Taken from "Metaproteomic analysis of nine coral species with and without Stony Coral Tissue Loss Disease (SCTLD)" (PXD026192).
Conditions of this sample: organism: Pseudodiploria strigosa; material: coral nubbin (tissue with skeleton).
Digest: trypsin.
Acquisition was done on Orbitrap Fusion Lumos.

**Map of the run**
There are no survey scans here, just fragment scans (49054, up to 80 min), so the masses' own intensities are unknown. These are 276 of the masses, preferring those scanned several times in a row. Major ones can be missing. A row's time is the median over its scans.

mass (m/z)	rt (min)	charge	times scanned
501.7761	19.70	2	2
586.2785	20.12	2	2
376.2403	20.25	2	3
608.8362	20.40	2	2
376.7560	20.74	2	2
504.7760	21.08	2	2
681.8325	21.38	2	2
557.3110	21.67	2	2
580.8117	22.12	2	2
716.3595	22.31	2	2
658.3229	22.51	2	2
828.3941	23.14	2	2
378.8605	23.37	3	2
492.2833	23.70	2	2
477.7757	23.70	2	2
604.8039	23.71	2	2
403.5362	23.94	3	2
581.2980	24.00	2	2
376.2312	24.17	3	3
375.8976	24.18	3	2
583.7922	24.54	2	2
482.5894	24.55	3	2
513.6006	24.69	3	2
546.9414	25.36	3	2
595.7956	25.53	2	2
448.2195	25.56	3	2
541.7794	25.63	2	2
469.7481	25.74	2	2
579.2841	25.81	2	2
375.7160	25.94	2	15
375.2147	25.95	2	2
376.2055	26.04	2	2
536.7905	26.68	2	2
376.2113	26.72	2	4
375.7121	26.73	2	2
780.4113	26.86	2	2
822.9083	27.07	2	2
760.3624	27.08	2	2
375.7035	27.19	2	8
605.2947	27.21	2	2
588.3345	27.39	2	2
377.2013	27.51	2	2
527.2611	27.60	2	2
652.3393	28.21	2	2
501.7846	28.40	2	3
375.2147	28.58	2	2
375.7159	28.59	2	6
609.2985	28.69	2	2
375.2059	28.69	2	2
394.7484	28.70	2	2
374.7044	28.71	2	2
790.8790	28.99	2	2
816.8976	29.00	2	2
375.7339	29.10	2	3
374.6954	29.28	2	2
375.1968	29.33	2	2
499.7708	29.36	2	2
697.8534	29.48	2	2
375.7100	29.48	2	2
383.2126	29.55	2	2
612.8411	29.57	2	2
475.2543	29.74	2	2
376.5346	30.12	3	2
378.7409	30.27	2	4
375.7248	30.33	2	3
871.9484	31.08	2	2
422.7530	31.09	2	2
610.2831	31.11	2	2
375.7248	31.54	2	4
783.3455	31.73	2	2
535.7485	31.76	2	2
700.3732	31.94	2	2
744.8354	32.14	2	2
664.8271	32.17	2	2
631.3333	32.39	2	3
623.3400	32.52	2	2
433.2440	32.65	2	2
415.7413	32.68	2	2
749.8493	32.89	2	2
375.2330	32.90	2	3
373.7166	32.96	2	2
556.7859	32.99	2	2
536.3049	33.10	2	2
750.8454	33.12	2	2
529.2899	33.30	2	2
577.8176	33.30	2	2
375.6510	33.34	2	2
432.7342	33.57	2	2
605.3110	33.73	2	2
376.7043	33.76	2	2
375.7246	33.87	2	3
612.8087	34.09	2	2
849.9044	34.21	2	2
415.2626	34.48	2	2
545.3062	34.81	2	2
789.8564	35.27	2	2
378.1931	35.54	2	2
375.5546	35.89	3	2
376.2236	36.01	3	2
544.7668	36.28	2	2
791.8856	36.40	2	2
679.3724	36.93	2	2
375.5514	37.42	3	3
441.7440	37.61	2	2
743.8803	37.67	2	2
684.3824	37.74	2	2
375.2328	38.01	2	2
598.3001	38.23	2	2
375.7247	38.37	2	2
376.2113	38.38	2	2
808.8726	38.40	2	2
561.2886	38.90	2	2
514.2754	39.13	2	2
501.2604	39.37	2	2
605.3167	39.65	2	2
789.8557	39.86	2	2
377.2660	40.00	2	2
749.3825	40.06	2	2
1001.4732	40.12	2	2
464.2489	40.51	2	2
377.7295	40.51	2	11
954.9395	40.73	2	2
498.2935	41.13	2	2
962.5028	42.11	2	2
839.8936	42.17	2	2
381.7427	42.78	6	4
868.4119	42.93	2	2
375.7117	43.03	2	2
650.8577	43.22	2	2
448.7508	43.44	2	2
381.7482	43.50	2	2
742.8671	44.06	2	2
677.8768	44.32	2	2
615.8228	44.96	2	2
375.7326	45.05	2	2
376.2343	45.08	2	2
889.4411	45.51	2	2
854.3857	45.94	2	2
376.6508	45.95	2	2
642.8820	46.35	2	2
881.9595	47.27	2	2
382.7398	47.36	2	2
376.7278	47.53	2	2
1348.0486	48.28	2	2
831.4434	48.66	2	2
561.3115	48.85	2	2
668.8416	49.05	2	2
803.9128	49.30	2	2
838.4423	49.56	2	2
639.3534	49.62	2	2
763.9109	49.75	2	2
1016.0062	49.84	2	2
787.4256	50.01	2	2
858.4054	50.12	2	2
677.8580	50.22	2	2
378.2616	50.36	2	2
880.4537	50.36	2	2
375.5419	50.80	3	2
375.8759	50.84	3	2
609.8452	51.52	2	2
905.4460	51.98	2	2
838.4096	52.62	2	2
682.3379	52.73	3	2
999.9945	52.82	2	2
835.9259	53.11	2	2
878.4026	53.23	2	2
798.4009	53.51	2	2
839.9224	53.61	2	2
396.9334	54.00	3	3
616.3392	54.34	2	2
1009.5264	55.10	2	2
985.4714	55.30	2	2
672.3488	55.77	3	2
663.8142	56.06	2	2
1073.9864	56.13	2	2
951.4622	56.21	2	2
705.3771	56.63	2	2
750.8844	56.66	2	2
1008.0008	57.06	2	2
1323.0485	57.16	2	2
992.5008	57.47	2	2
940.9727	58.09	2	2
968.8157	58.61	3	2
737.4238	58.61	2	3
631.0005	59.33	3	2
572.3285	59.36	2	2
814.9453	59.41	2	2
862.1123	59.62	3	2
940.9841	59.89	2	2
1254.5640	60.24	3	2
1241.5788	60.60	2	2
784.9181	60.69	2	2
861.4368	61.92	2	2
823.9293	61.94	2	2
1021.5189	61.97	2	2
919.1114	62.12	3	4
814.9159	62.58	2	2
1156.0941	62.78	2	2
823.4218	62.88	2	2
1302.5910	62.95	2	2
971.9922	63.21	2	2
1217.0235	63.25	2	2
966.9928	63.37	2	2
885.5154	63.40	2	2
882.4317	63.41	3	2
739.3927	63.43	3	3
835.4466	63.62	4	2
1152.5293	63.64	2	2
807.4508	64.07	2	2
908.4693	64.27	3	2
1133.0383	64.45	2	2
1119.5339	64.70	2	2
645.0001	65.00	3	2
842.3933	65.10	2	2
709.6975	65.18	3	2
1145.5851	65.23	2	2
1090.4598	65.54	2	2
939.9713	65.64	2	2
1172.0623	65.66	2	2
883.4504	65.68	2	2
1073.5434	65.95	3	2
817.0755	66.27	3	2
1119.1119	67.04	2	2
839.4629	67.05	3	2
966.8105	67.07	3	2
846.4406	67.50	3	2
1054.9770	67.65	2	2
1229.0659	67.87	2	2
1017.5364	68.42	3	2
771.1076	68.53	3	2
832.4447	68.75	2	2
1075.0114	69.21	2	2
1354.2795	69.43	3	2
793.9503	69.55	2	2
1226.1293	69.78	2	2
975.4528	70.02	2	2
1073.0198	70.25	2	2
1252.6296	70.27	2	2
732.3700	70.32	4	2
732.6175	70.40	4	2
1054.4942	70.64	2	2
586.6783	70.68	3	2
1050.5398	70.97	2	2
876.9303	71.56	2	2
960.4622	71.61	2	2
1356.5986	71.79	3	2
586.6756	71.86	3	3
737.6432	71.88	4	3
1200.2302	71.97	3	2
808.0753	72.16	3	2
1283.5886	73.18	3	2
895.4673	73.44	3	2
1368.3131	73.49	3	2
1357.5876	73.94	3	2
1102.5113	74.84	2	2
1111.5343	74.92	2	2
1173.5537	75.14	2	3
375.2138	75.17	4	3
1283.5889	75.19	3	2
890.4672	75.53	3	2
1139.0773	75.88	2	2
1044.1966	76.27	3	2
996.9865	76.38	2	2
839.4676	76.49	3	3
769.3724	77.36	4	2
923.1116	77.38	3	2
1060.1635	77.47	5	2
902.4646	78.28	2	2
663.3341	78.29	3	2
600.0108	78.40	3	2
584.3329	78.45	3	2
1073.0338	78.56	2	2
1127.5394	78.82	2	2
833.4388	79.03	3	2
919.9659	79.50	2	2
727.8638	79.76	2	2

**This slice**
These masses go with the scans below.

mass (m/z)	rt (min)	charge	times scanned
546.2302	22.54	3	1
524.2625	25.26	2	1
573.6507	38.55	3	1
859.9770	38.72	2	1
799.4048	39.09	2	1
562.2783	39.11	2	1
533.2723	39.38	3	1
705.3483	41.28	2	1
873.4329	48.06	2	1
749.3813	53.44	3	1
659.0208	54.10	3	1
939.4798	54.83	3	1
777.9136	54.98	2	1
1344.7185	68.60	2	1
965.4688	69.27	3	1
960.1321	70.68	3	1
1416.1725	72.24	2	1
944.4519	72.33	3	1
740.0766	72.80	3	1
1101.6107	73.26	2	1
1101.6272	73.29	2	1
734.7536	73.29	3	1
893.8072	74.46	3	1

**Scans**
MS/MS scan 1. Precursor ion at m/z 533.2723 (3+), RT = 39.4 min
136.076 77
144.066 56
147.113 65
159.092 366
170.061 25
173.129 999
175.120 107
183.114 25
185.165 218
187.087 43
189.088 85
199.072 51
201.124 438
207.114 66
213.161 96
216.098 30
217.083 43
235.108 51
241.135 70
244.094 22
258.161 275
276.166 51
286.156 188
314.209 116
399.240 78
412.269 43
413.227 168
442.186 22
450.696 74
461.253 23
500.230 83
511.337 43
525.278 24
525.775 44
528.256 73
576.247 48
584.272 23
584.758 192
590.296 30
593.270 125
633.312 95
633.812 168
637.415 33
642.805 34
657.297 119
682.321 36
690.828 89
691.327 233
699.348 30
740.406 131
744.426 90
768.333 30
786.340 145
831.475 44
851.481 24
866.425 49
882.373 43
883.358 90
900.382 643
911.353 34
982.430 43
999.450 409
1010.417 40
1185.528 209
Candidate sequences:
1. TVLVWVNEEDHTR (99%)
Peak annotations:
- 159.092: W immonium
- 173.129: a2
- 175.120: y1
- 183.114: b2-H2O
- 185.165: internal VL-CO
- 201.124: b2
- 207.114: y3(2+)
- 213.161: internal VL
- 216.098: internal NE-CO
- 244.094: internal NE
- 258.161: internal VW-CO
- 276.166: y2
- 286.156: internal VW
- 314.209: b3
- 399.240: internal LVW
- 413.227: y3
- 442.186: y7-NH3(2+)
- 450.696: y7(2+)
- 500.230: y8(2+)
- 528.256: y4
- 584.758: y9-NH3(2+)
- 593.270: y9(2+)
- 642.805: y10(2+)
- 657.297: y5
- 690.828: y11-NH3(2+)
- 699.348: y11(2+)
- 768.333: y6-H2O
- 786.340: y6
- 882.373: y7-H2O
- 883.358: y7-NH3
- 900.382: y7
- 982.430: y8-NH3
- 999.450: y8
- 1185.528: y9

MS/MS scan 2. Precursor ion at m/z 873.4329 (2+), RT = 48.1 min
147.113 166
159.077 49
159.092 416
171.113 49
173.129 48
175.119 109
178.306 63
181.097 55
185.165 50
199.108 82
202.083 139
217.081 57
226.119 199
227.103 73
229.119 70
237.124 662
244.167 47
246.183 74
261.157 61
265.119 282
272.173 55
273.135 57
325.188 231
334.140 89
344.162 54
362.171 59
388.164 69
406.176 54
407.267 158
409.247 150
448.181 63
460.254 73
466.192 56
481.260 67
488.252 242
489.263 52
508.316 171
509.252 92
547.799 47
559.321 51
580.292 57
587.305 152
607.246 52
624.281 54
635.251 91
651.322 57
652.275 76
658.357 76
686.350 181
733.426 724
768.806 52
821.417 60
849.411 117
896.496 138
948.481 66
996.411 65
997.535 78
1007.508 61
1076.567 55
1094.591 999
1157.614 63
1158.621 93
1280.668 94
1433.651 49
Candidate sequences:
1. TYSNWPTYPQVYVK (99%)
Peak annotations:
- 147.113: y1
- 159.092: W immonium
- 171.113: internal PT-CO
- 181.097: internal PT-H2O
- 199.108: internal PT
- 202.083: internal SN
- 226.119: internal PQ
- 237.124: a2
- 246.183: y2
- 265.119: b2
- 325.188: internal PQV
- 334.140: b3-H2O
- 344.162: internal PTY-H2O
- 362.171: internal PTY
- 388.164: internal SNW
- 409.247: y3
- 448.181: b4-H2O
- 466.192: b4
- 488.252: internal YPQV
- 508.316: y4
- 547.799: y9(2+)
- 624.281: a5
- 635.251: b5-NH3
- 652.275: b5
- 686.350: internal PTYPQV
- 733.426: y6
- 896.496: y7
- 996.411: b8-NH3
- 997.535: y8
- 1076.567: y9-H2O
- 1094.591: y9
- 1280.668: y10

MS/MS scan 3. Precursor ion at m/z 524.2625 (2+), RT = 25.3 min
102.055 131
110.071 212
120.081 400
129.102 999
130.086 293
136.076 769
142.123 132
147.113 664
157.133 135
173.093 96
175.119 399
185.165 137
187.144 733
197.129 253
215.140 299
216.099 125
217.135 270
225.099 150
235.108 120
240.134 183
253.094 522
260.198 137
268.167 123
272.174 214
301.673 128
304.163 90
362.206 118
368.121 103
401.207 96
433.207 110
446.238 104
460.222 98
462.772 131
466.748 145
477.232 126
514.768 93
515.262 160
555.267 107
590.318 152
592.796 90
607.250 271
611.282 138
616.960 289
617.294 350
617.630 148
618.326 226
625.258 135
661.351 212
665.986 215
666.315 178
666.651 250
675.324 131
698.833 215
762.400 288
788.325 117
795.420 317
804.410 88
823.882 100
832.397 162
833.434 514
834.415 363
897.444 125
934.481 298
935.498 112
Candidate sequences:
1. DHDASVYLK (98%)
Peak annotations:
- 110.071: H immonium
- 129.102: y1-H2O
- 130.086: y1-NH3
- 136.076: Y immonium
- 147.113: y1
- 225.099: a2
- 253.094: b2
- 260.198: y2
- 368.121: b3
- 466.748: y8(2+)
- 515.262: p-H2O(2+)
- 607.250: b6-H2O
- 625.258: b6
- 788.325: b7
- 795.420: y7

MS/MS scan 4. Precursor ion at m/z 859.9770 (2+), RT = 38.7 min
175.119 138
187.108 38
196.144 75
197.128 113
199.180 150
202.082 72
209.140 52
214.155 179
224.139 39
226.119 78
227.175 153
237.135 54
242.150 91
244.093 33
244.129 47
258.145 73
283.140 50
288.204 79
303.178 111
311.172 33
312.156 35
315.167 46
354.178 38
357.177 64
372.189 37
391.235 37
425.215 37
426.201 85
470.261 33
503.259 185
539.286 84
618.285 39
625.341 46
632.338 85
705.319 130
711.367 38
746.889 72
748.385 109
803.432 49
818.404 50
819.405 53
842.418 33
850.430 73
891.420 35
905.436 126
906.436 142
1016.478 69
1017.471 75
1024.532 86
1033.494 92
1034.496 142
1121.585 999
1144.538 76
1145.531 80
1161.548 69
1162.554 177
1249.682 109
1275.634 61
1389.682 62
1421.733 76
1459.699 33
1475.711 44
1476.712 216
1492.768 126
Candidate sequences:
1. ILAGDKPYITTEELR (90%)
Peak annotations:
- 175.119: y1
- 199.180: a2
- 227.175: b2
- 244.093: internal AGD
- 288.204: y2
- 357.177: internal LAGD
- 372.189: internal AGDK
- 470.261: b5
- 625.341: y10(2+)
- 711.367: y12(2+)
- 746.889: y13(2+)
- 748.385: y6
- 803.432: y14(2+)
- 1024.532: y8
- 1121.585: y9
- 1249.682: y10
- 1421.733: y12
- 1492.768: y13
Likely interfering peptide: QISNLQQSISDAEQR (2+, m/z 858.93): b2 242.150, y2 303.178, y4 503.259, y5 618.285, y6 705.319, y7 818.404, y8 905.436, y9 1033.494, y10 1161.548, y13 1475.711

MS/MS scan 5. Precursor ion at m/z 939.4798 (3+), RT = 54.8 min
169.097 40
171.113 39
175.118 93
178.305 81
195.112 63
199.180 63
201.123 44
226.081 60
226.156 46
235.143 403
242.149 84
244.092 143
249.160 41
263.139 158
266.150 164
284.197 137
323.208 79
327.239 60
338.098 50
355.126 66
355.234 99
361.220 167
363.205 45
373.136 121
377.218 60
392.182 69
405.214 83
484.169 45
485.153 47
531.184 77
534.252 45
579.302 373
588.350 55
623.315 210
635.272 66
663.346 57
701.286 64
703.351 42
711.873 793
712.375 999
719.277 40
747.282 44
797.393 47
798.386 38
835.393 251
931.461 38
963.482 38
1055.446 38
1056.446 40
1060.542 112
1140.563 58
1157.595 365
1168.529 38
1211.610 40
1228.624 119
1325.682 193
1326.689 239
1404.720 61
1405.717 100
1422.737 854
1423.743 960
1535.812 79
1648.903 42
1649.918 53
Candidate sequences: no peptide assigned

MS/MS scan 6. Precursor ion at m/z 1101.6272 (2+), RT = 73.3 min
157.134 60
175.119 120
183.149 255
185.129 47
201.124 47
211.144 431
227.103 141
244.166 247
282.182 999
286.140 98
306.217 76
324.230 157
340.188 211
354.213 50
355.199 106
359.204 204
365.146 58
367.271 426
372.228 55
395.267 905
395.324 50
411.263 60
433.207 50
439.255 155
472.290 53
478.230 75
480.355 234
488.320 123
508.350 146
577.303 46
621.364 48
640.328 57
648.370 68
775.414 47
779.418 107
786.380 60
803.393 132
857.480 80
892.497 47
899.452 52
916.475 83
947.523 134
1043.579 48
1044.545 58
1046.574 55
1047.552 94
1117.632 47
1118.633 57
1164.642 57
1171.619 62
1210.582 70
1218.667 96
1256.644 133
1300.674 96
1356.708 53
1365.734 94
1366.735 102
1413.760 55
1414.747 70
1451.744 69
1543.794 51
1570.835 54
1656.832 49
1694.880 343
Candidate sequences:
1. LPLALPELVSNYMLYLQPK (90%)
Peak annotations:
- 183.149: a2
- 211.144: b2
- 244.166: y2
- 282.182: internal PLA
- 306.217: b3-H2O
- 324.230: b3
- 340.188: internal LPE
- 354.213: y3-H2O
- 355.199: y3-NH3
- 365.146: internal SNY
- 367.271: a4
- 372.228: y3
- 395.267: b4
- 439.255: internal PELV
- 480.355: a5
- 508.350: b5
- 621.364: internal PLALPE
- 640.328: internal PELVSN
- 648.370: y5
- 892.497: y7
- 1256.644: y10
- 1451.744: y12-NH3
- 1694.880: y14

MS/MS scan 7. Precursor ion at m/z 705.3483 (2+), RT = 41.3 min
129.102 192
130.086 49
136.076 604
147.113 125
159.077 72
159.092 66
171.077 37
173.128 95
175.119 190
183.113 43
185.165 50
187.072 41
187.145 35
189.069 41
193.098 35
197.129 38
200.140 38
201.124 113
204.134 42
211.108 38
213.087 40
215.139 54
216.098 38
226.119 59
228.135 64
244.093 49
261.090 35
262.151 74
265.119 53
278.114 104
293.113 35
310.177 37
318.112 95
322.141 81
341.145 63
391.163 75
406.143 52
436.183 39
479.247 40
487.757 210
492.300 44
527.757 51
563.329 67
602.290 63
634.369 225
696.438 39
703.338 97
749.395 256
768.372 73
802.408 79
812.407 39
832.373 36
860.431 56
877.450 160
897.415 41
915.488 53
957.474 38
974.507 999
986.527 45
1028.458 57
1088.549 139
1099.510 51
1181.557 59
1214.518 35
Candidate sequences:
1. TGYNPQDAAGFIR (99%)
Peak annotations:
- 136.076: Y immonium
- 159.077: b2
- 175.119: y1
- 187.072: internal DA
- 216.098: internal QD-CO
- 226.119: internal PQ
- 244.093: internal QD
- 278.114: internal YN
- 322.141: b3
- 341.145: internal PQD
- 436.183: b4
- 479.247: y9-NH3(2+)
- 487.757: y9(2+)
- 563.329: y5
- 634.369: y6
- 749.395: y7
- 860.431: y8-NH3
- 877.450: y8
- 957.474: y9-NH3
- 974.507: y9
- 1088.549: y10

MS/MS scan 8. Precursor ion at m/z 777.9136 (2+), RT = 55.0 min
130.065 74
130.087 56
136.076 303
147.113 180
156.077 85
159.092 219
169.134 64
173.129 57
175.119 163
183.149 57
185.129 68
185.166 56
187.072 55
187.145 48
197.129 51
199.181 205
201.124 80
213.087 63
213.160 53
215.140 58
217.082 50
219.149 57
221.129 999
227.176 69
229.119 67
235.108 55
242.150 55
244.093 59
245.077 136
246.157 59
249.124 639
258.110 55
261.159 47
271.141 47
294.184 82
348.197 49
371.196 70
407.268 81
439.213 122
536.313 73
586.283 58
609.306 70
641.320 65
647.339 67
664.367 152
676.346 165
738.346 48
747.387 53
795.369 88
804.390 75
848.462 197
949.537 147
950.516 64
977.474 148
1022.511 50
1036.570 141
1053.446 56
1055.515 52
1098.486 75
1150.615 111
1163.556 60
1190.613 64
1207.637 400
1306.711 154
Candidate sequences:
1. TFVGNSTAIQELFK (99%)
Peak annotations:
- 130.087: y1-NH3
- 147.113: y1
- 185.129: internal AI
- 221.129: a2
- 242.150: internal IQ
- 249.124: b2
- 258.110: internal QE
- 261.159: internal LF
- 271.141: internal VGN
- 294.184: y2
- 348.197: b3
- 371.196: internal IQE
- 407.268: y3
- 536.313: y4
- 647.339: y5-NH3
- 664.367: y5
- 949.537: y8
- 1036.570: y9
- 1150.615: y10
- 1190.613: y11-NH3
- 1207.637: y11
- 1306.711: y12

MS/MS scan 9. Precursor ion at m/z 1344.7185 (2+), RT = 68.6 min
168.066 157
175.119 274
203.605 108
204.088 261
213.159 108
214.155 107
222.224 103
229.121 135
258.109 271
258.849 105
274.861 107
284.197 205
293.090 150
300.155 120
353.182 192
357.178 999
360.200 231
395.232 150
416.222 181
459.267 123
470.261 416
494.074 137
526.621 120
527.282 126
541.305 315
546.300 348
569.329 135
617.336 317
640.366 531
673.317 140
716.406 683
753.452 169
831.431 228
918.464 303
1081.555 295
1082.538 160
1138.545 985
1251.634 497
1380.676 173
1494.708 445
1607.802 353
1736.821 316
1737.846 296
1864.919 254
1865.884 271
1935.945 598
Candidate sequences:
1. VEQIVAIAQELN[Deamidated]ALGYSKVDSVNAR (50%)
2. VEQIVAIAQ[Deamidated]ELNALGYSKVDSVNAR (35%)
3. VEQIVAIAQELNALGYSKVDSVNAR picked at isotope +1 (5%)
A deamidated peptide is hard to tell from a heavier isotope of the unmodified one.
Peak annotations under the best match:
- 175.119: y1
- 229.121: b2
- 284.197: internal IVA
- 300.155: internal LN[Deamidated]A
- 357.178: b3
- 360.200: y3
- 459.267: y4
- 470.261: b4
- 546.300: y5
- 569.329: b5
- 640.366: b6
- 753.452: b7

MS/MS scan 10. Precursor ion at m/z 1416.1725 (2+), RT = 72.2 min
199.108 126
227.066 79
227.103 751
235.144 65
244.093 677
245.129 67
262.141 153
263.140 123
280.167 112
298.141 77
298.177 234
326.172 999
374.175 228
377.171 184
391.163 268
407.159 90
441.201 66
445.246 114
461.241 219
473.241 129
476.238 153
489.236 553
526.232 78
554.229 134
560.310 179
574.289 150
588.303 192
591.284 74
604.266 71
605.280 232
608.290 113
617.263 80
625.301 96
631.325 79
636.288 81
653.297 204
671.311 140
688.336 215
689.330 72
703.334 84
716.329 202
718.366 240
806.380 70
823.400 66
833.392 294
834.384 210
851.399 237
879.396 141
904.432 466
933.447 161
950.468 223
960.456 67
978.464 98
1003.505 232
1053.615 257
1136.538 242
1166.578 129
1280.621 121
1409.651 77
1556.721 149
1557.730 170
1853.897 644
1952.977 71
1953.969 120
Candidate sequences:
1. DQFPEVYVPTVFENYVADIEVDN[Deamidated]K (99%)
Peak annotations:
- 227.066: b2-NH3
- 244.093: b2
- 262.141: y2
- 280.167: internal VPT-H2O
- 298.177: internal VPT
- 326.172: internal PEV
- 374.175: internal FPE
- 377.171: y3
- 391.163: b3
- 407.159: internal ENY
- 445.246: internal PTVF
- 461.241: internal YVPT
- 473.241: internal FPEV
- 476.238: y4
- 489.236: internal PEVY
- 554.229: internal FENY
- 574.289: internal PTVFE
- 588.303: internal PEVYV
- 605.280: y5
- 617.263: b5
- 688.336: a6
- 716.329: b6
- 718.366: y6
- 833.392: y7
- 851.399: a7
- 879.396: b7
- 904.432: y8
- 950.468: a8
- 960.456: b8-H2O
- 978.464: b8
- 1003.505: y9
- 1166.578: y10
- 1280.621: y11
- 1409.651: y12
- 1556.721: y13
- 1557.730: y13+i
- 1853.897: y16
- 1952.977: y17
- 1953.969: y17+i

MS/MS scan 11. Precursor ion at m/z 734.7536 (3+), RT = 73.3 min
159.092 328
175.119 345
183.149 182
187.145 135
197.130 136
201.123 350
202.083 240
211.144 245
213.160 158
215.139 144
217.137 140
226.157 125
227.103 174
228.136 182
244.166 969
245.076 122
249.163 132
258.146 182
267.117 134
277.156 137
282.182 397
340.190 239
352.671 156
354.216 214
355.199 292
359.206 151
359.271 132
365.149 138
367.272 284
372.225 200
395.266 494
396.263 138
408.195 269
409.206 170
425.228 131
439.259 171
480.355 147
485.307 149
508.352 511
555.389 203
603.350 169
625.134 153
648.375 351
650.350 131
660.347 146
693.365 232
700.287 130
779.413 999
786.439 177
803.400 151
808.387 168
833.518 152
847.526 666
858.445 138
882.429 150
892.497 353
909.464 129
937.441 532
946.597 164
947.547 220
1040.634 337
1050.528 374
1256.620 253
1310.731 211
Same neutral mass as scan 6, at another charge and at about the same time. Shared peaks include scan 6's b2, b4, b5, y2, y3, y5, y7 and y10.
Candidate sequences:
1. LPLALPELVSNYMLYLQPK (95%)
Peak annotations:
- 183.149: a2
- 211.144: b2
- 226.157: y2-H2O
- 244.166: y2
- 282.182: internal PLA
- 354.216: y3-H2O
- 355.199: y3-NH3
- 365.149: internal SNY
- 367.272: a4
- 372.225: y3
- 395.266: b4
- 408.195: internal YML
- 480.355: a5
- 485.307: y4
- 508.352: b5
- 648.375: y5
- 847.526: b8
- 892.497: y7
- 946.597: b9
- 1256.620: y10
- 1310.731: b12

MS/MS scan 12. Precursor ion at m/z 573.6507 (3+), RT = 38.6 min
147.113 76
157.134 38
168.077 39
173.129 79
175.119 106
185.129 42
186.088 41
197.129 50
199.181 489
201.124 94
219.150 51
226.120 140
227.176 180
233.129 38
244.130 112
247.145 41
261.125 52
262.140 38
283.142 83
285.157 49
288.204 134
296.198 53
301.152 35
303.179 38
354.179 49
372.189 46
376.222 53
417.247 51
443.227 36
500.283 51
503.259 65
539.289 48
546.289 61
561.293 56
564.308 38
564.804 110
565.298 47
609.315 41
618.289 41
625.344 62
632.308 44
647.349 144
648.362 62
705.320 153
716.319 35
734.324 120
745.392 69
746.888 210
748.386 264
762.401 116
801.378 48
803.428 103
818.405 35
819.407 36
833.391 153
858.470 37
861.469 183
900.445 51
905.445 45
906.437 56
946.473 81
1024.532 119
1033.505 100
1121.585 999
Same neutral mass as scan 4, at another charge and at about the same time. Recurring here: that scan's y1, y2, y6, y8, y9, y10(2+), y13(2+) and y14(2+).
Candidate sequences:
1. ILAGDKPYITTEELR (99%)
Peak annotations:
- 157.134: internal LA-CO
- 175.119: y1
- 185.129: internal LA
- 199.181: a2
- 227.176: b2
- 233.129: internal PY-CO
- 244.130: internal DK
- 261.125: internal PY
- 288.204: y2
- 301.152: internal GDK
- 372.189: internal AGDK
- 417.247: y3
- 546.289: y4
- 561.293: y9(2+)
- 625.344: y10(2+)
- 746.888: y13(2+)
- 748.386: y6
- 803.428: y14(2+)
- 858.470: b8
- 861.469: y7
- 1024.532: y8
- 1121.585: y9
Likely interfering peptide: QISNLQQSISDAEQR (3+, m/z 572.96): y2 303.179, b4 443.227, y4 503.259, y5 618.289, y6 705.320, y7 818.405

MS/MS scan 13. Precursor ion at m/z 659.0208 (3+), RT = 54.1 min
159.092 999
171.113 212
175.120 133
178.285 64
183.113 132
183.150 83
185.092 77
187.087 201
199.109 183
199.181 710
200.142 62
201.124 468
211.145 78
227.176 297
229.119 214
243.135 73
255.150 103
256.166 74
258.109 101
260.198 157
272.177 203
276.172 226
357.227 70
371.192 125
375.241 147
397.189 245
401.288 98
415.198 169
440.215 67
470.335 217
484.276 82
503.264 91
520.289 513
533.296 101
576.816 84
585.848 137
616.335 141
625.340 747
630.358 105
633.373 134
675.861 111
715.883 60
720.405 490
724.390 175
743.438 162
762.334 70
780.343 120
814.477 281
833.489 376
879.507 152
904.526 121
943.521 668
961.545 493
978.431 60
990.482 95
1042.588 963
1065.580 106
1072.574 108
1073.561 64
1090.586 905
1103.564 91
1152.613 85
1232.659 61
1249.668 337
Candidate sequences: none found

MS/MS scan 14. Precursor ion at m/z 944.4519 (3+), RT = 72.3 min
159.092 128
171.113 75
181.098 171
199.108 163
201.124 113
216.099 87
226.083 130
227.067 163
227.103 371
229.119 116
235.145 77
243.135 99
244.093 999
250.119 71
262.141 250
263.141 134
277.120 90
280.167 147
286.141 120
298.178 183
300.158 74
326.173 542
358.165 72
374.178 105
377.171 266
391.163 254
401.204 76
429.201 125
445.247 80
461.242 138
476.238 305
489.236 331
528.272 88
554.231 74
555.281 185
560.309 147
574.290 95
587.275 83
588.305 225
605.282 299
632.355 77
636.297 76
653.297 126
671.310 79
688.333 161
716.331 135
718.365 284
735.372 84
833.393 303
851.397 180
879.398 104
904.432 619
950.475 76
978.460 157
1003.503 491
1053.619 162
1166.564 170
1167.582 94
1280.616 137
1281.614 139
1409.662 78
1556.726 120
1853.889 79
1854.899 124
The same neutral mass as scan 10, in a different charge state and at about the same time. Shared peaks include scan 10's y7, y8, y9, y10, y11, y12, y13 and y16.
Candidate sequences:
1. DQFPEVYVPTVFENYVADIEVDN[Deamidated]K (99%)
Peak annotations:
- 171.113: internal VA
- 181.098: internal PT-H2O
- 199.108: internal PT
- 201.124: internal TV
- 216.099: a2
- 226.083: b2-H2O
- 227.067: b2-NH3
- 227.103: internal PE
- 229.119: internal EV
- 235.145: internal VY-CO
- 243.135: internal IE
- 244.093: b2
- 262.141: y2
- 263.141: internal VY
- 277.120: internal FE
- 280.167: internal VPT-H2O
- 286.141: internal VAD
- 298.178: internal VPT
- 300.158: internal ADI
- 326.173: internal PEV
- 358.165: internal DIE
- 377.171: y3
- 391.163: b3
- 429.201: internal ADIE
- 445.247: internal PTVF
- 461.242: internal YVPT
- 476.238: y4
- 489.236: internal PEVY
- 554.231: internal FENY
- 574.290: internal PTVFE
- 587.275: y5-H2O
- 588.305: internal PEVYV
- 605.282: y5
- 688.333: a6
- 716.331: b6
- 718.365: y6
- 833.393: y7
- 851.397: a7
- 879.398: b7
- 904.432: y8
- 978.460: b8
- 1003.503: y9
- 1166.564: y10
- 1280.616: y11
- 1281.614: y11+i
- 1409.662: y12
- 1556.726: y13
- 1853.889: y16
- 1854.899: y16+i

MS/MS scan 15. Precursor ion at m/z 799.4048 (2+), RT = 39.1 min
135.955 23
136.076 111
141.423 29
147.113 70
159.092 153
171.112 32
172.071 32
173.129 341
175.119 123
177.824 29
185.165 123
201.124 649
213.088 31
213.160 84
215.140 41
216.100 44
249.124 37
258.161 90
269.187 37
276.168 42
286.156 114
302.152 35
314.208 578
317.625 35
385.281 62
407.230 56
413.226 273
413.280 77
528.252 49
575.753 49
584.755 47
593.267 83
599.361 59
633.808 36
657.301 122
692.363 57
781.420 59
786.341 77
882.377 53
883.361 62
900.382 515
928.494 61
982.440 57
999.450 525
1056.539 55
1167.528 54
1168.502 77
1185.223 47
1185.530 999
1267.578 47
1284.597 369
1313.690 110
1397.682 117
The same neutral mass as scan 1, in a different charge state and at about the same time. Recurring here: that scan's y3, y4, y5, y6, y7, y8, y9 and y9(2+).
Candidate sequences:
1. TVLVWVNEEDHTR (99%)
Peak annotations:
- 159.092: W immonium
- 173.129: a2
- 175.119: y1
- 185.165: internal VL-CO
- 201.124: b2
- 213.160: internal VL
- 258.161: internal VW-CO
- 276.168: y2
- 286.156: internal VW
- 314.208: b3
- 385.281: a4
- 413.226: y3
- 413.280: b4
- 528.252: y4
- 584.755: y9-NH3(2+)
- 593.267: y9(2+)
- 599.361: b5
- 657.301: y5
- 786.341: y6
- 882.377: y7-H2O
- 883.361: y7-NH3
- 900.382: y7
- 999.450: y8
- 1167.528: y9-H2O
- 1168.502: y9-NH3
- 1185.530: y9
- 1267.578: y10-NH3
- 1284.597: y10
- 1397.682: y11

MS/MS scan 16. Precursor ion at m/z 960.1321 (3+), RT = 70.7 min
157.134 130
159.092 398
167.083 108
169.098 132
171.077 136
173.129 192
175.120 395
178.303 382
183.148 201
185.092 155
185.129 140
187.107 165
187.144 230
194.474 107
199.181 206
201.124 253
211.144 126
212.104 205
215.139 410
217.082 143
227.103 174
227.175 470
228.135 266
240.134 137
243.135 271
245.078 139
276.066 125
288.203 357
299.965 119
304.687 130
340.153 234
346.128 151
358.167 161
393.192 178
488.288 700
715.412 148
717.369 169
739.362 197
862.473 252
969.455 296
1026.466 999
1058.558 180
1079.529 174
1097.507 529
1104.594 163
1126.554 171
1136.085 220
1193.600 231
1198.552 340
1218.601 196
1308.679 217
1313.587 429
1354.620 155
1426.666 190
Candidate sequences:
1. EIDVDNNPSILEILDTAGTEQFASMR (90%)
Peak annotations:
- 175.120: y1
- 215.139: a2
- 243.135: b2
- 340.153: b3-H2O
- 358.167: b3
- 393.192: y3
- 739.362: y6
- 969.455: y8
- 1026.466: y9
- 1097.507: b10
- 1198.552: y11
- 1313.587: y12
- 1426.666: y13

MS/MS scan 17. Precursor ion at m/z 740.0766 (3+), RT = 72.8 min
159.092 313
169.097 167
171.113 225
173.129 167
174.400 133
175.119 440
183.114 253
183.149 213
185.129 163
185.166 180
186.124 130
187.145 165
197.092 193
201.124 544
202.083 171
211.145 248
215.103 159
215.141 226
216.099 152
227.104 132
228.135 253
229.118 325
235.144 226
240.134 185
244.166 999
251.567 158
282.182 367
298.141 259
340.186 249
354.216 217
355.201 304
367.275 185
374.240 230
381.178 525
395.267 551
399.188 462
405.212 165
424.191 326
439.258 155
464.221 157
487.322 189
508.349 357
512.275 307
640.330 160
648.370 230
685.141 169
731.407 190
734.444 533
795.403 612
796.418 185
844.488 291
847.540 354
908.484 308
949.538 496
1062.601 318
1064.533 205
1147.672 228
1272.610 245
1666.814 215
Compared with scan 6, the neutral mass is about 15.97 Da heavier. Recurring here: that scan's b2, b4, b5, y2 and y5. Moved by the same mass: that scan's y7 to 908.484, y10 to 1272.610.
Candidate sequences:
1. LPLALPELVSNYM[Oxidation]LYLQPK (95%)
Peak annotations:
- 183.149: a2
- 211.145: b2
- 244.166: y2
- 282.182: internal PLA
- 340.186: internal LPE
- 354.216: y3-H2O
- 355.201: y3-NH3
- 395.267: b4
- 405.212: internal YLQ
- 424.191: internal YM[Oxidation]L
- 439.258: internal PELV
- 508.349: b5
- 640.330: internal PELVSN
- 648.370: y5
- 734.444: b7
- 844.488: y7-CH4SO
- 847.540: b8
- 908.484: y7
- 1147.672: b11
- 1272.610: y10

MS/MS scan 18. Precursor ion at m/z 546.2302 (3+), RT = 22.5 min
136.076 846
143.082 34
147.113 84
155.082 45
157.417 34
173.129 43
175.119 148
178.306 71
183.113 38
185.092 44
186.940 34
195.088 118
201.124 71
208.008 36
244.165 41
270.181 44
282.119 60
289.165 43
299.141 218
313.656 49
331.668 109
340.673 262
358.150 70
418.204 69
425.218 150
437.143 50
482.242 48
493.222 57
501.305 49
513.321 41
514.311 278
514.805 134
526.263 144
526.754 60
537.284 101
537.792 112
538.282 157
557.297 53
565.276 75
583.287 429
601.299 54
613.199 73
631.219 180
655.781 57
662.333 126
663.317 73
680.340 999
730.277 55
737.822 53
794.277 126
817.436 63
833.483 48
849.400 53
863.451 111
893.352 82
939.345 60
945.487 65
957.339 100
Candidate sequences:
1. YYGHSM[Oxidation]SDPGTSYR (90%)
Peak annotations:
- 136.076: Y immonium
- 155.082: internal PG
- 175.119: y1
- 195.088: internal GH
- 282.119: internal GHS
- 299.141: a2
- 331.668: y6-H2O(2+)
- 340.673: y6(2+)
- 358.150: internal YGH
- 425.218: y3
- 526.263: y4
- 565.276: y5-H2O
- 583.287: y5
- 655.781: y12(2+)
- 662.333: y6-H2O
- 663.317: y6-NH3
- 680.340: y6
- 893.352: b8-CH4SO
- 939.345: b8-H2O
- 957.339: b8

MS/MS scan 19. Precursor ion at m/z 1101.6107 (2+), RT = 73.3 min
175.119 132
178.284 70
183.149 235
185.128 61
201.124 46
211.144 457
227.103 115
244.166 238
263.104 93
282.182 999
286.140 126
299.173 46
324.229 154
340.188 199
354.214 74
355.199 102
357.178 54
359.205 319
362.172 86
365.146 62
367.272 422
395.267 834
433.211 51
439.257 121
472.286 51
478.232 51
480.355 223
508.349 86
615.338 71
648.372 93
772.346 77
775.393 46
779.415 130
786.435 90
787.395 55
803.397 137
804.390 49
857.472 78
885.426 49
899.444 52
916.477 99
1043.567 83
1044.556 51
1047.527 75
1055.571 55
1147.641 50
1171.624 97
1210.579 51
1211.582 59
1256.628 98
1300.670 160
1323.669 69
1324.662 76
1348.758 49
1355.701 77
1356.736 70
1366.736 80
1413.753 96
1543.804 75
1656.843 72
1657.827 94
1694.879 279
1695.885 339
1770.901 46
The same neutral mass as scan 11, in a different charge state and at about the same time. The peaks in common include scan 11's b2, b4, b5, y2, y5 and y10.
Candidate sequences:
1. LPLALPELVSNYMLYLQPK (90%)
Peak annotations:
- 183.149: a2
- 211.144: b2
- 244.166: y2
- 282.182: internal PLA
- 324.229: b3
- 340.188: internal LPE
- 354.214: y3-H2O
- 355.199: y3-NH3
- 365.146: internal SNY
- 367.272: a4
- 395.267: b4
- 439.257: internal PELV
- 480.355: a5
- 508.349: b5
- 648.372: y5
- 1055.571: y8
- 1256.628: y10
- 1355.701: y11
- 1694.879: y14
- 1695.885: y14+i

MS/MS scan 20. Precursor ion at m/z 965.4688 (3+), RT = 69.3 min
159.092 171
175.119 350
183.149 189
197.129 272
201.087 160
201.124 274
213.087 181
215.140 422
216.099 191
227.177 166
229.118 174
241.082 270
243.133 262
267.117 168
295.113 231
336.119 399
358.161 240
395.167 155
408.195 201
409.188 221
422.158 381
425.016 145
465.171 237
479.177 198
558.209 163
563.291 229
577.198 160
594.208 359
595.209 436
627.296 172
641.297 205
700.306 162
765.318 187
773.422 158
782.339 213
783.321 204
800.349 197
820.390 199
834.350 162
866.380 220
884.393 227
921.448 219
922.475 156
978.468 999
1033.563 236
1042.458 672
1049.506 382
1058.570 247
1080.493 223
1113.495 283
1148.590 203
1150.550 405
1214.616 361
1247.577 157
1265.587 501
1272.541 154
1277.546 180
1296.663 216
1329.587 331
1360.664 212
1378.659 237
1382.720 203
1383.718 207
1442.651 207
Compared with scan 16, this peptide measures about 16.01 Da heavier. The peaks in common include that scan's b2, b3 and y1. Moved by the same mass: scan 16's y9 to 1042.458, y12 to 1329.587, y13 to 1442.651.
Candidate sequences:
1. EIDVDNNPSILEILDTAGTEQFASM[Oxidation]R (90%)
Peak annotations:
- 175.119: y1
- 215.140: a2
- 243.133: b2
- 358.161: b3
- 409.188: y3
- 563.291: y5-CH4SO
- 627.296: y5
- 782.339: b7-H2O
- 783.321: b7-NH3
- 800.349: b7
- 820.390: y7-CH4SO
- 866.380: y7-H2O
- 884.393: y7
- 921.448: y8-CH4SO
- 978.468: y9-CH4SO
- 1042.458: y9
- 1049.506: y10-CH4SO
- 1080.493: b10-NH3
- 1113.495: y10
- 1150.550: y11-CH4SO
- 1329.587: y12
- 1378.659: y13-CH4SO
- 1442.651: y13

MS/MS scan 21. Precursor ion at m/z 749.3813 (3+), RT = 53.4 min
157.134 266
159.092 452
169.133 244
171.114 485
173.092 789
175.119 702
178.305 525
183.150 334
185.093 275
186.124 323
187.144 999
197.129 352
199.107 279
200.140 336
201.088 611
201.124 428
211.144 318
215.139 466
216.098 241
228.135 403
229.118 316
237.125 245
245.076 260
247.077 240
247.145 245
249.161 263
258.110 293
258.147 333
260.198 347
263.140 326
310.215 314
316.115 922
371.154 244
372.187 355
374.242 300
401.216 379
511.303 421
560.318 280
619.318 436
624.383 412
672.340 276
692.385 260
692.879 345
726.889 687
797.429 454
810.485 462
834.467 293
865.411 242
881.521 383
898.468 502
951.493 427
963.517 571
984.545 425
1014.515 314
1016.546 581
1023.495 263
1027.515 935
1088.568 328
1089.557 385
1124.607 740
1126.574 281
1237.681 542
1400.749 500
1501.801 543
Candidate sequences:
1. AEDMANLTYLNEASVLHNLK (99%)
Peak annotations:
- 173.092: a2
- 201.088: b2
- 258.147: internal ASV
- 260.198: y2
- 316.115: b3
- 374.242: y3
- 511.303: y4
- 624.383: y5
- 810.485: y7
- 881.521: y8
- 1014.515: y18-H2O(2+)
- 1124.607: y10
- 1237.681: y11
- 1400.749: y12
- 1501.801: y13

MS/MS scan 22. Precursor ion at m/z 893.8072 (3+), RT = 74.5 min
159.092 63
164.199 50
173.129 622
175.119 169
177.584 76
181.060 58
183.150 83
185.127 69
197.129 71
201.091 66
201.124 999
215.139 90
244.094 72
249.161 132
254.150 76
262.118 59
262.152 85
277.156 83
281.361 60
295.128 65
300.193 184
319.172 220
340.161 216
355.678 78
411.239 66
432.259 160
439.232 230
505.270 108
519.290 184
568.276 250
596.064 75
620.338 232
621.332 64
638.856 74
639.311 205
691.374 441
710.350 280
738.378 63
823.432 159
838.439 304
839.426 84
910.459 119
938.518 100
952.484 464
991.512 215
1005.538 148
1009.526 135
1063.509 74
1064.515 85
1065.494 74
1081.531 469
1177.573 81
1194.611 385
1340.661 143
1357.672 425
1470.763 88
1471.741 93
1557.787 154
Candidate sequences:
1. TVVPGGGAVEAALSIYLENFATSLGSR (99%)
Peak annotations:
- 173.129: a2
- 175.119: y1
- 185.127: internal AL
- 197.129: internal VP
- 201.124: b2
- 244.094: internal EN
- 249.161: internal IY-CO
- 254.150: internal VPG
- 262.118: internal NF
- 262.152: y2
- 277.156: internal IY
- 300.193: b3
- 319.172: y3
- 340.161: internal PGGGA
- 432.259: y4
- 439.232: internal PGGGAV
- 519.290: y5
- 620.338: y6
- 621.332: b8-H2O
- 691.374: y7
- 838.439: y8
- 952.484: y9
- 991.512: b12-H2O
- 1009.526: b12
- 1063.509: y10-H2O
- 1064.515: y10-H2O+i
- 1081.531: y10
- 1177.573: y11-NH3
- 1194.611: y11
- 1340.661: y12-NH3
- 1357.672: y12
- 1470.763: y13
- 1557.787: y14

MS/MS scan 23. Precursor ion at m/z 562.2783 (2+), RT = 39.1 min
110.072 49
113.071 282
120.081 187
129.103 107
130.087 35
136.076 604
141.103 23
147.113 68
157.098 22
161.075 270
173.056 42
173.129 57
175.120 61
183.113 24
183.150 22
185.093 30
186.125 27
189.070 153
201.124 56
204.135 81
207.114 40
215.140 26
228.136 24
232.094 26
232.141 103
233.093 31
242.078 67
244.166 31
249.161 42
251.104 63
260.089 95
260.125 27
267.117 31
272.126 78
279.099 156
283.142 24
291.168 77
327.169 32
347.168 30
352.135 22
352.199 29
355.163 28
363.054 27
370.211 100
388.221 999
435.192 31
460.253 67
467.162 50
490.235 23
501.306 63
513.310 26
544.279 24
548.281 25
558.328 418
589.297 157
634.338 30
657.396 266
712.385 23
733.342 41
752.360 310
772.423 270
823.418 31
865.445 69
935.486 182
Candidate sequences:
1. GMYDVGLPSGK (99%)
Peak annotations:
- 129.103: y1-H2O
- 130.087: y1-NH3
- 136.076: Y immonium
- 147.113: y1
- 157.098: internal VG
- 161.075: a2
- 185.093: internal PS
- 186.125: y2-H2O
- 189.070: b2
- 204.135: y2
- 251.104: internal YD-CO
- 272.126: internal DVG
- 279.099: internal YD
- 291.168: y3
- 352.135: b3
- 370.211: y4-H2O
- 388.221: y4
- 435.192: internal YDVG
- 467.162: b4
- 501.306: y5
- 558.328: y6
- 657.396: y7
- 772.423: y8
- 935.486: y9

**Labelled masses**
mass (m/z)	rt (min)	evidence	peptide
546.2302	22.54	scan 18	YYGHSM[Oxidation]SDPGTSYR
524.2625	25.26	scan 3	DHDASVYLK
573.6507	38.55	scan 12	ILAGDKPYITTEELR
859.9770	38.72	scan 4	ILAGDKPYITTEELR
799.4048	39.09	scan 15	TVLVWVNEEDHTR
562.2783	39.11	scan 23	GMYDVGLPSGK
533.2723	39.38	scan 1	TVLVWVNEEDHTR
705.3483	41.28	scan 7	TGYNPQDAAGFIR
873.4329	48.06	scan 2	TYSNWPTYPQVYVK
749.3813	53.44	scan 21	AEDMANLTYLNEASVLHNLK
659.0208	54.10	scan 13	unknown
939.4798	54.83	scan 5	unknown
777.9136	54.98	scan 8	TFVGNSTAIQELFK
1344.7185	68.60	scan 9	VEQIVAIAQELN[Deamidated]ALGYSKVDSVNAR (uncertain)
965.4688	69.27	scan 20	EIDVDNNPSILEILDTAGTEQFASM[Oxidation]R
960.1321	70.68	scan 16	EIDVDNNPSILEILDTAGTEQFASMR
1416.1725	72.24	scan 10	DQFPEVYVPTVFENYVADIEVDN[Deamidated]K
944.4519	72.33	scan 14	DQFPEVYVPTVFENYVADIEVDN[Deamidated]K
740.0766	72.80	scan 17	LPLALPELVSNYM[Oxidation]LYLQPK
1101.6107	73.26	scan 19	LPLALPELVSNYMLYLQPK
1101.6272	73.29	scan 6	LPLALPELVSNYMLYLQPK
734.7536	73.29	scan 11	LPLALPELVSNYMLYLQPK
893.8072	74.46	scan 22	TVVPGGGAVEAALSIYLENFATSLGSR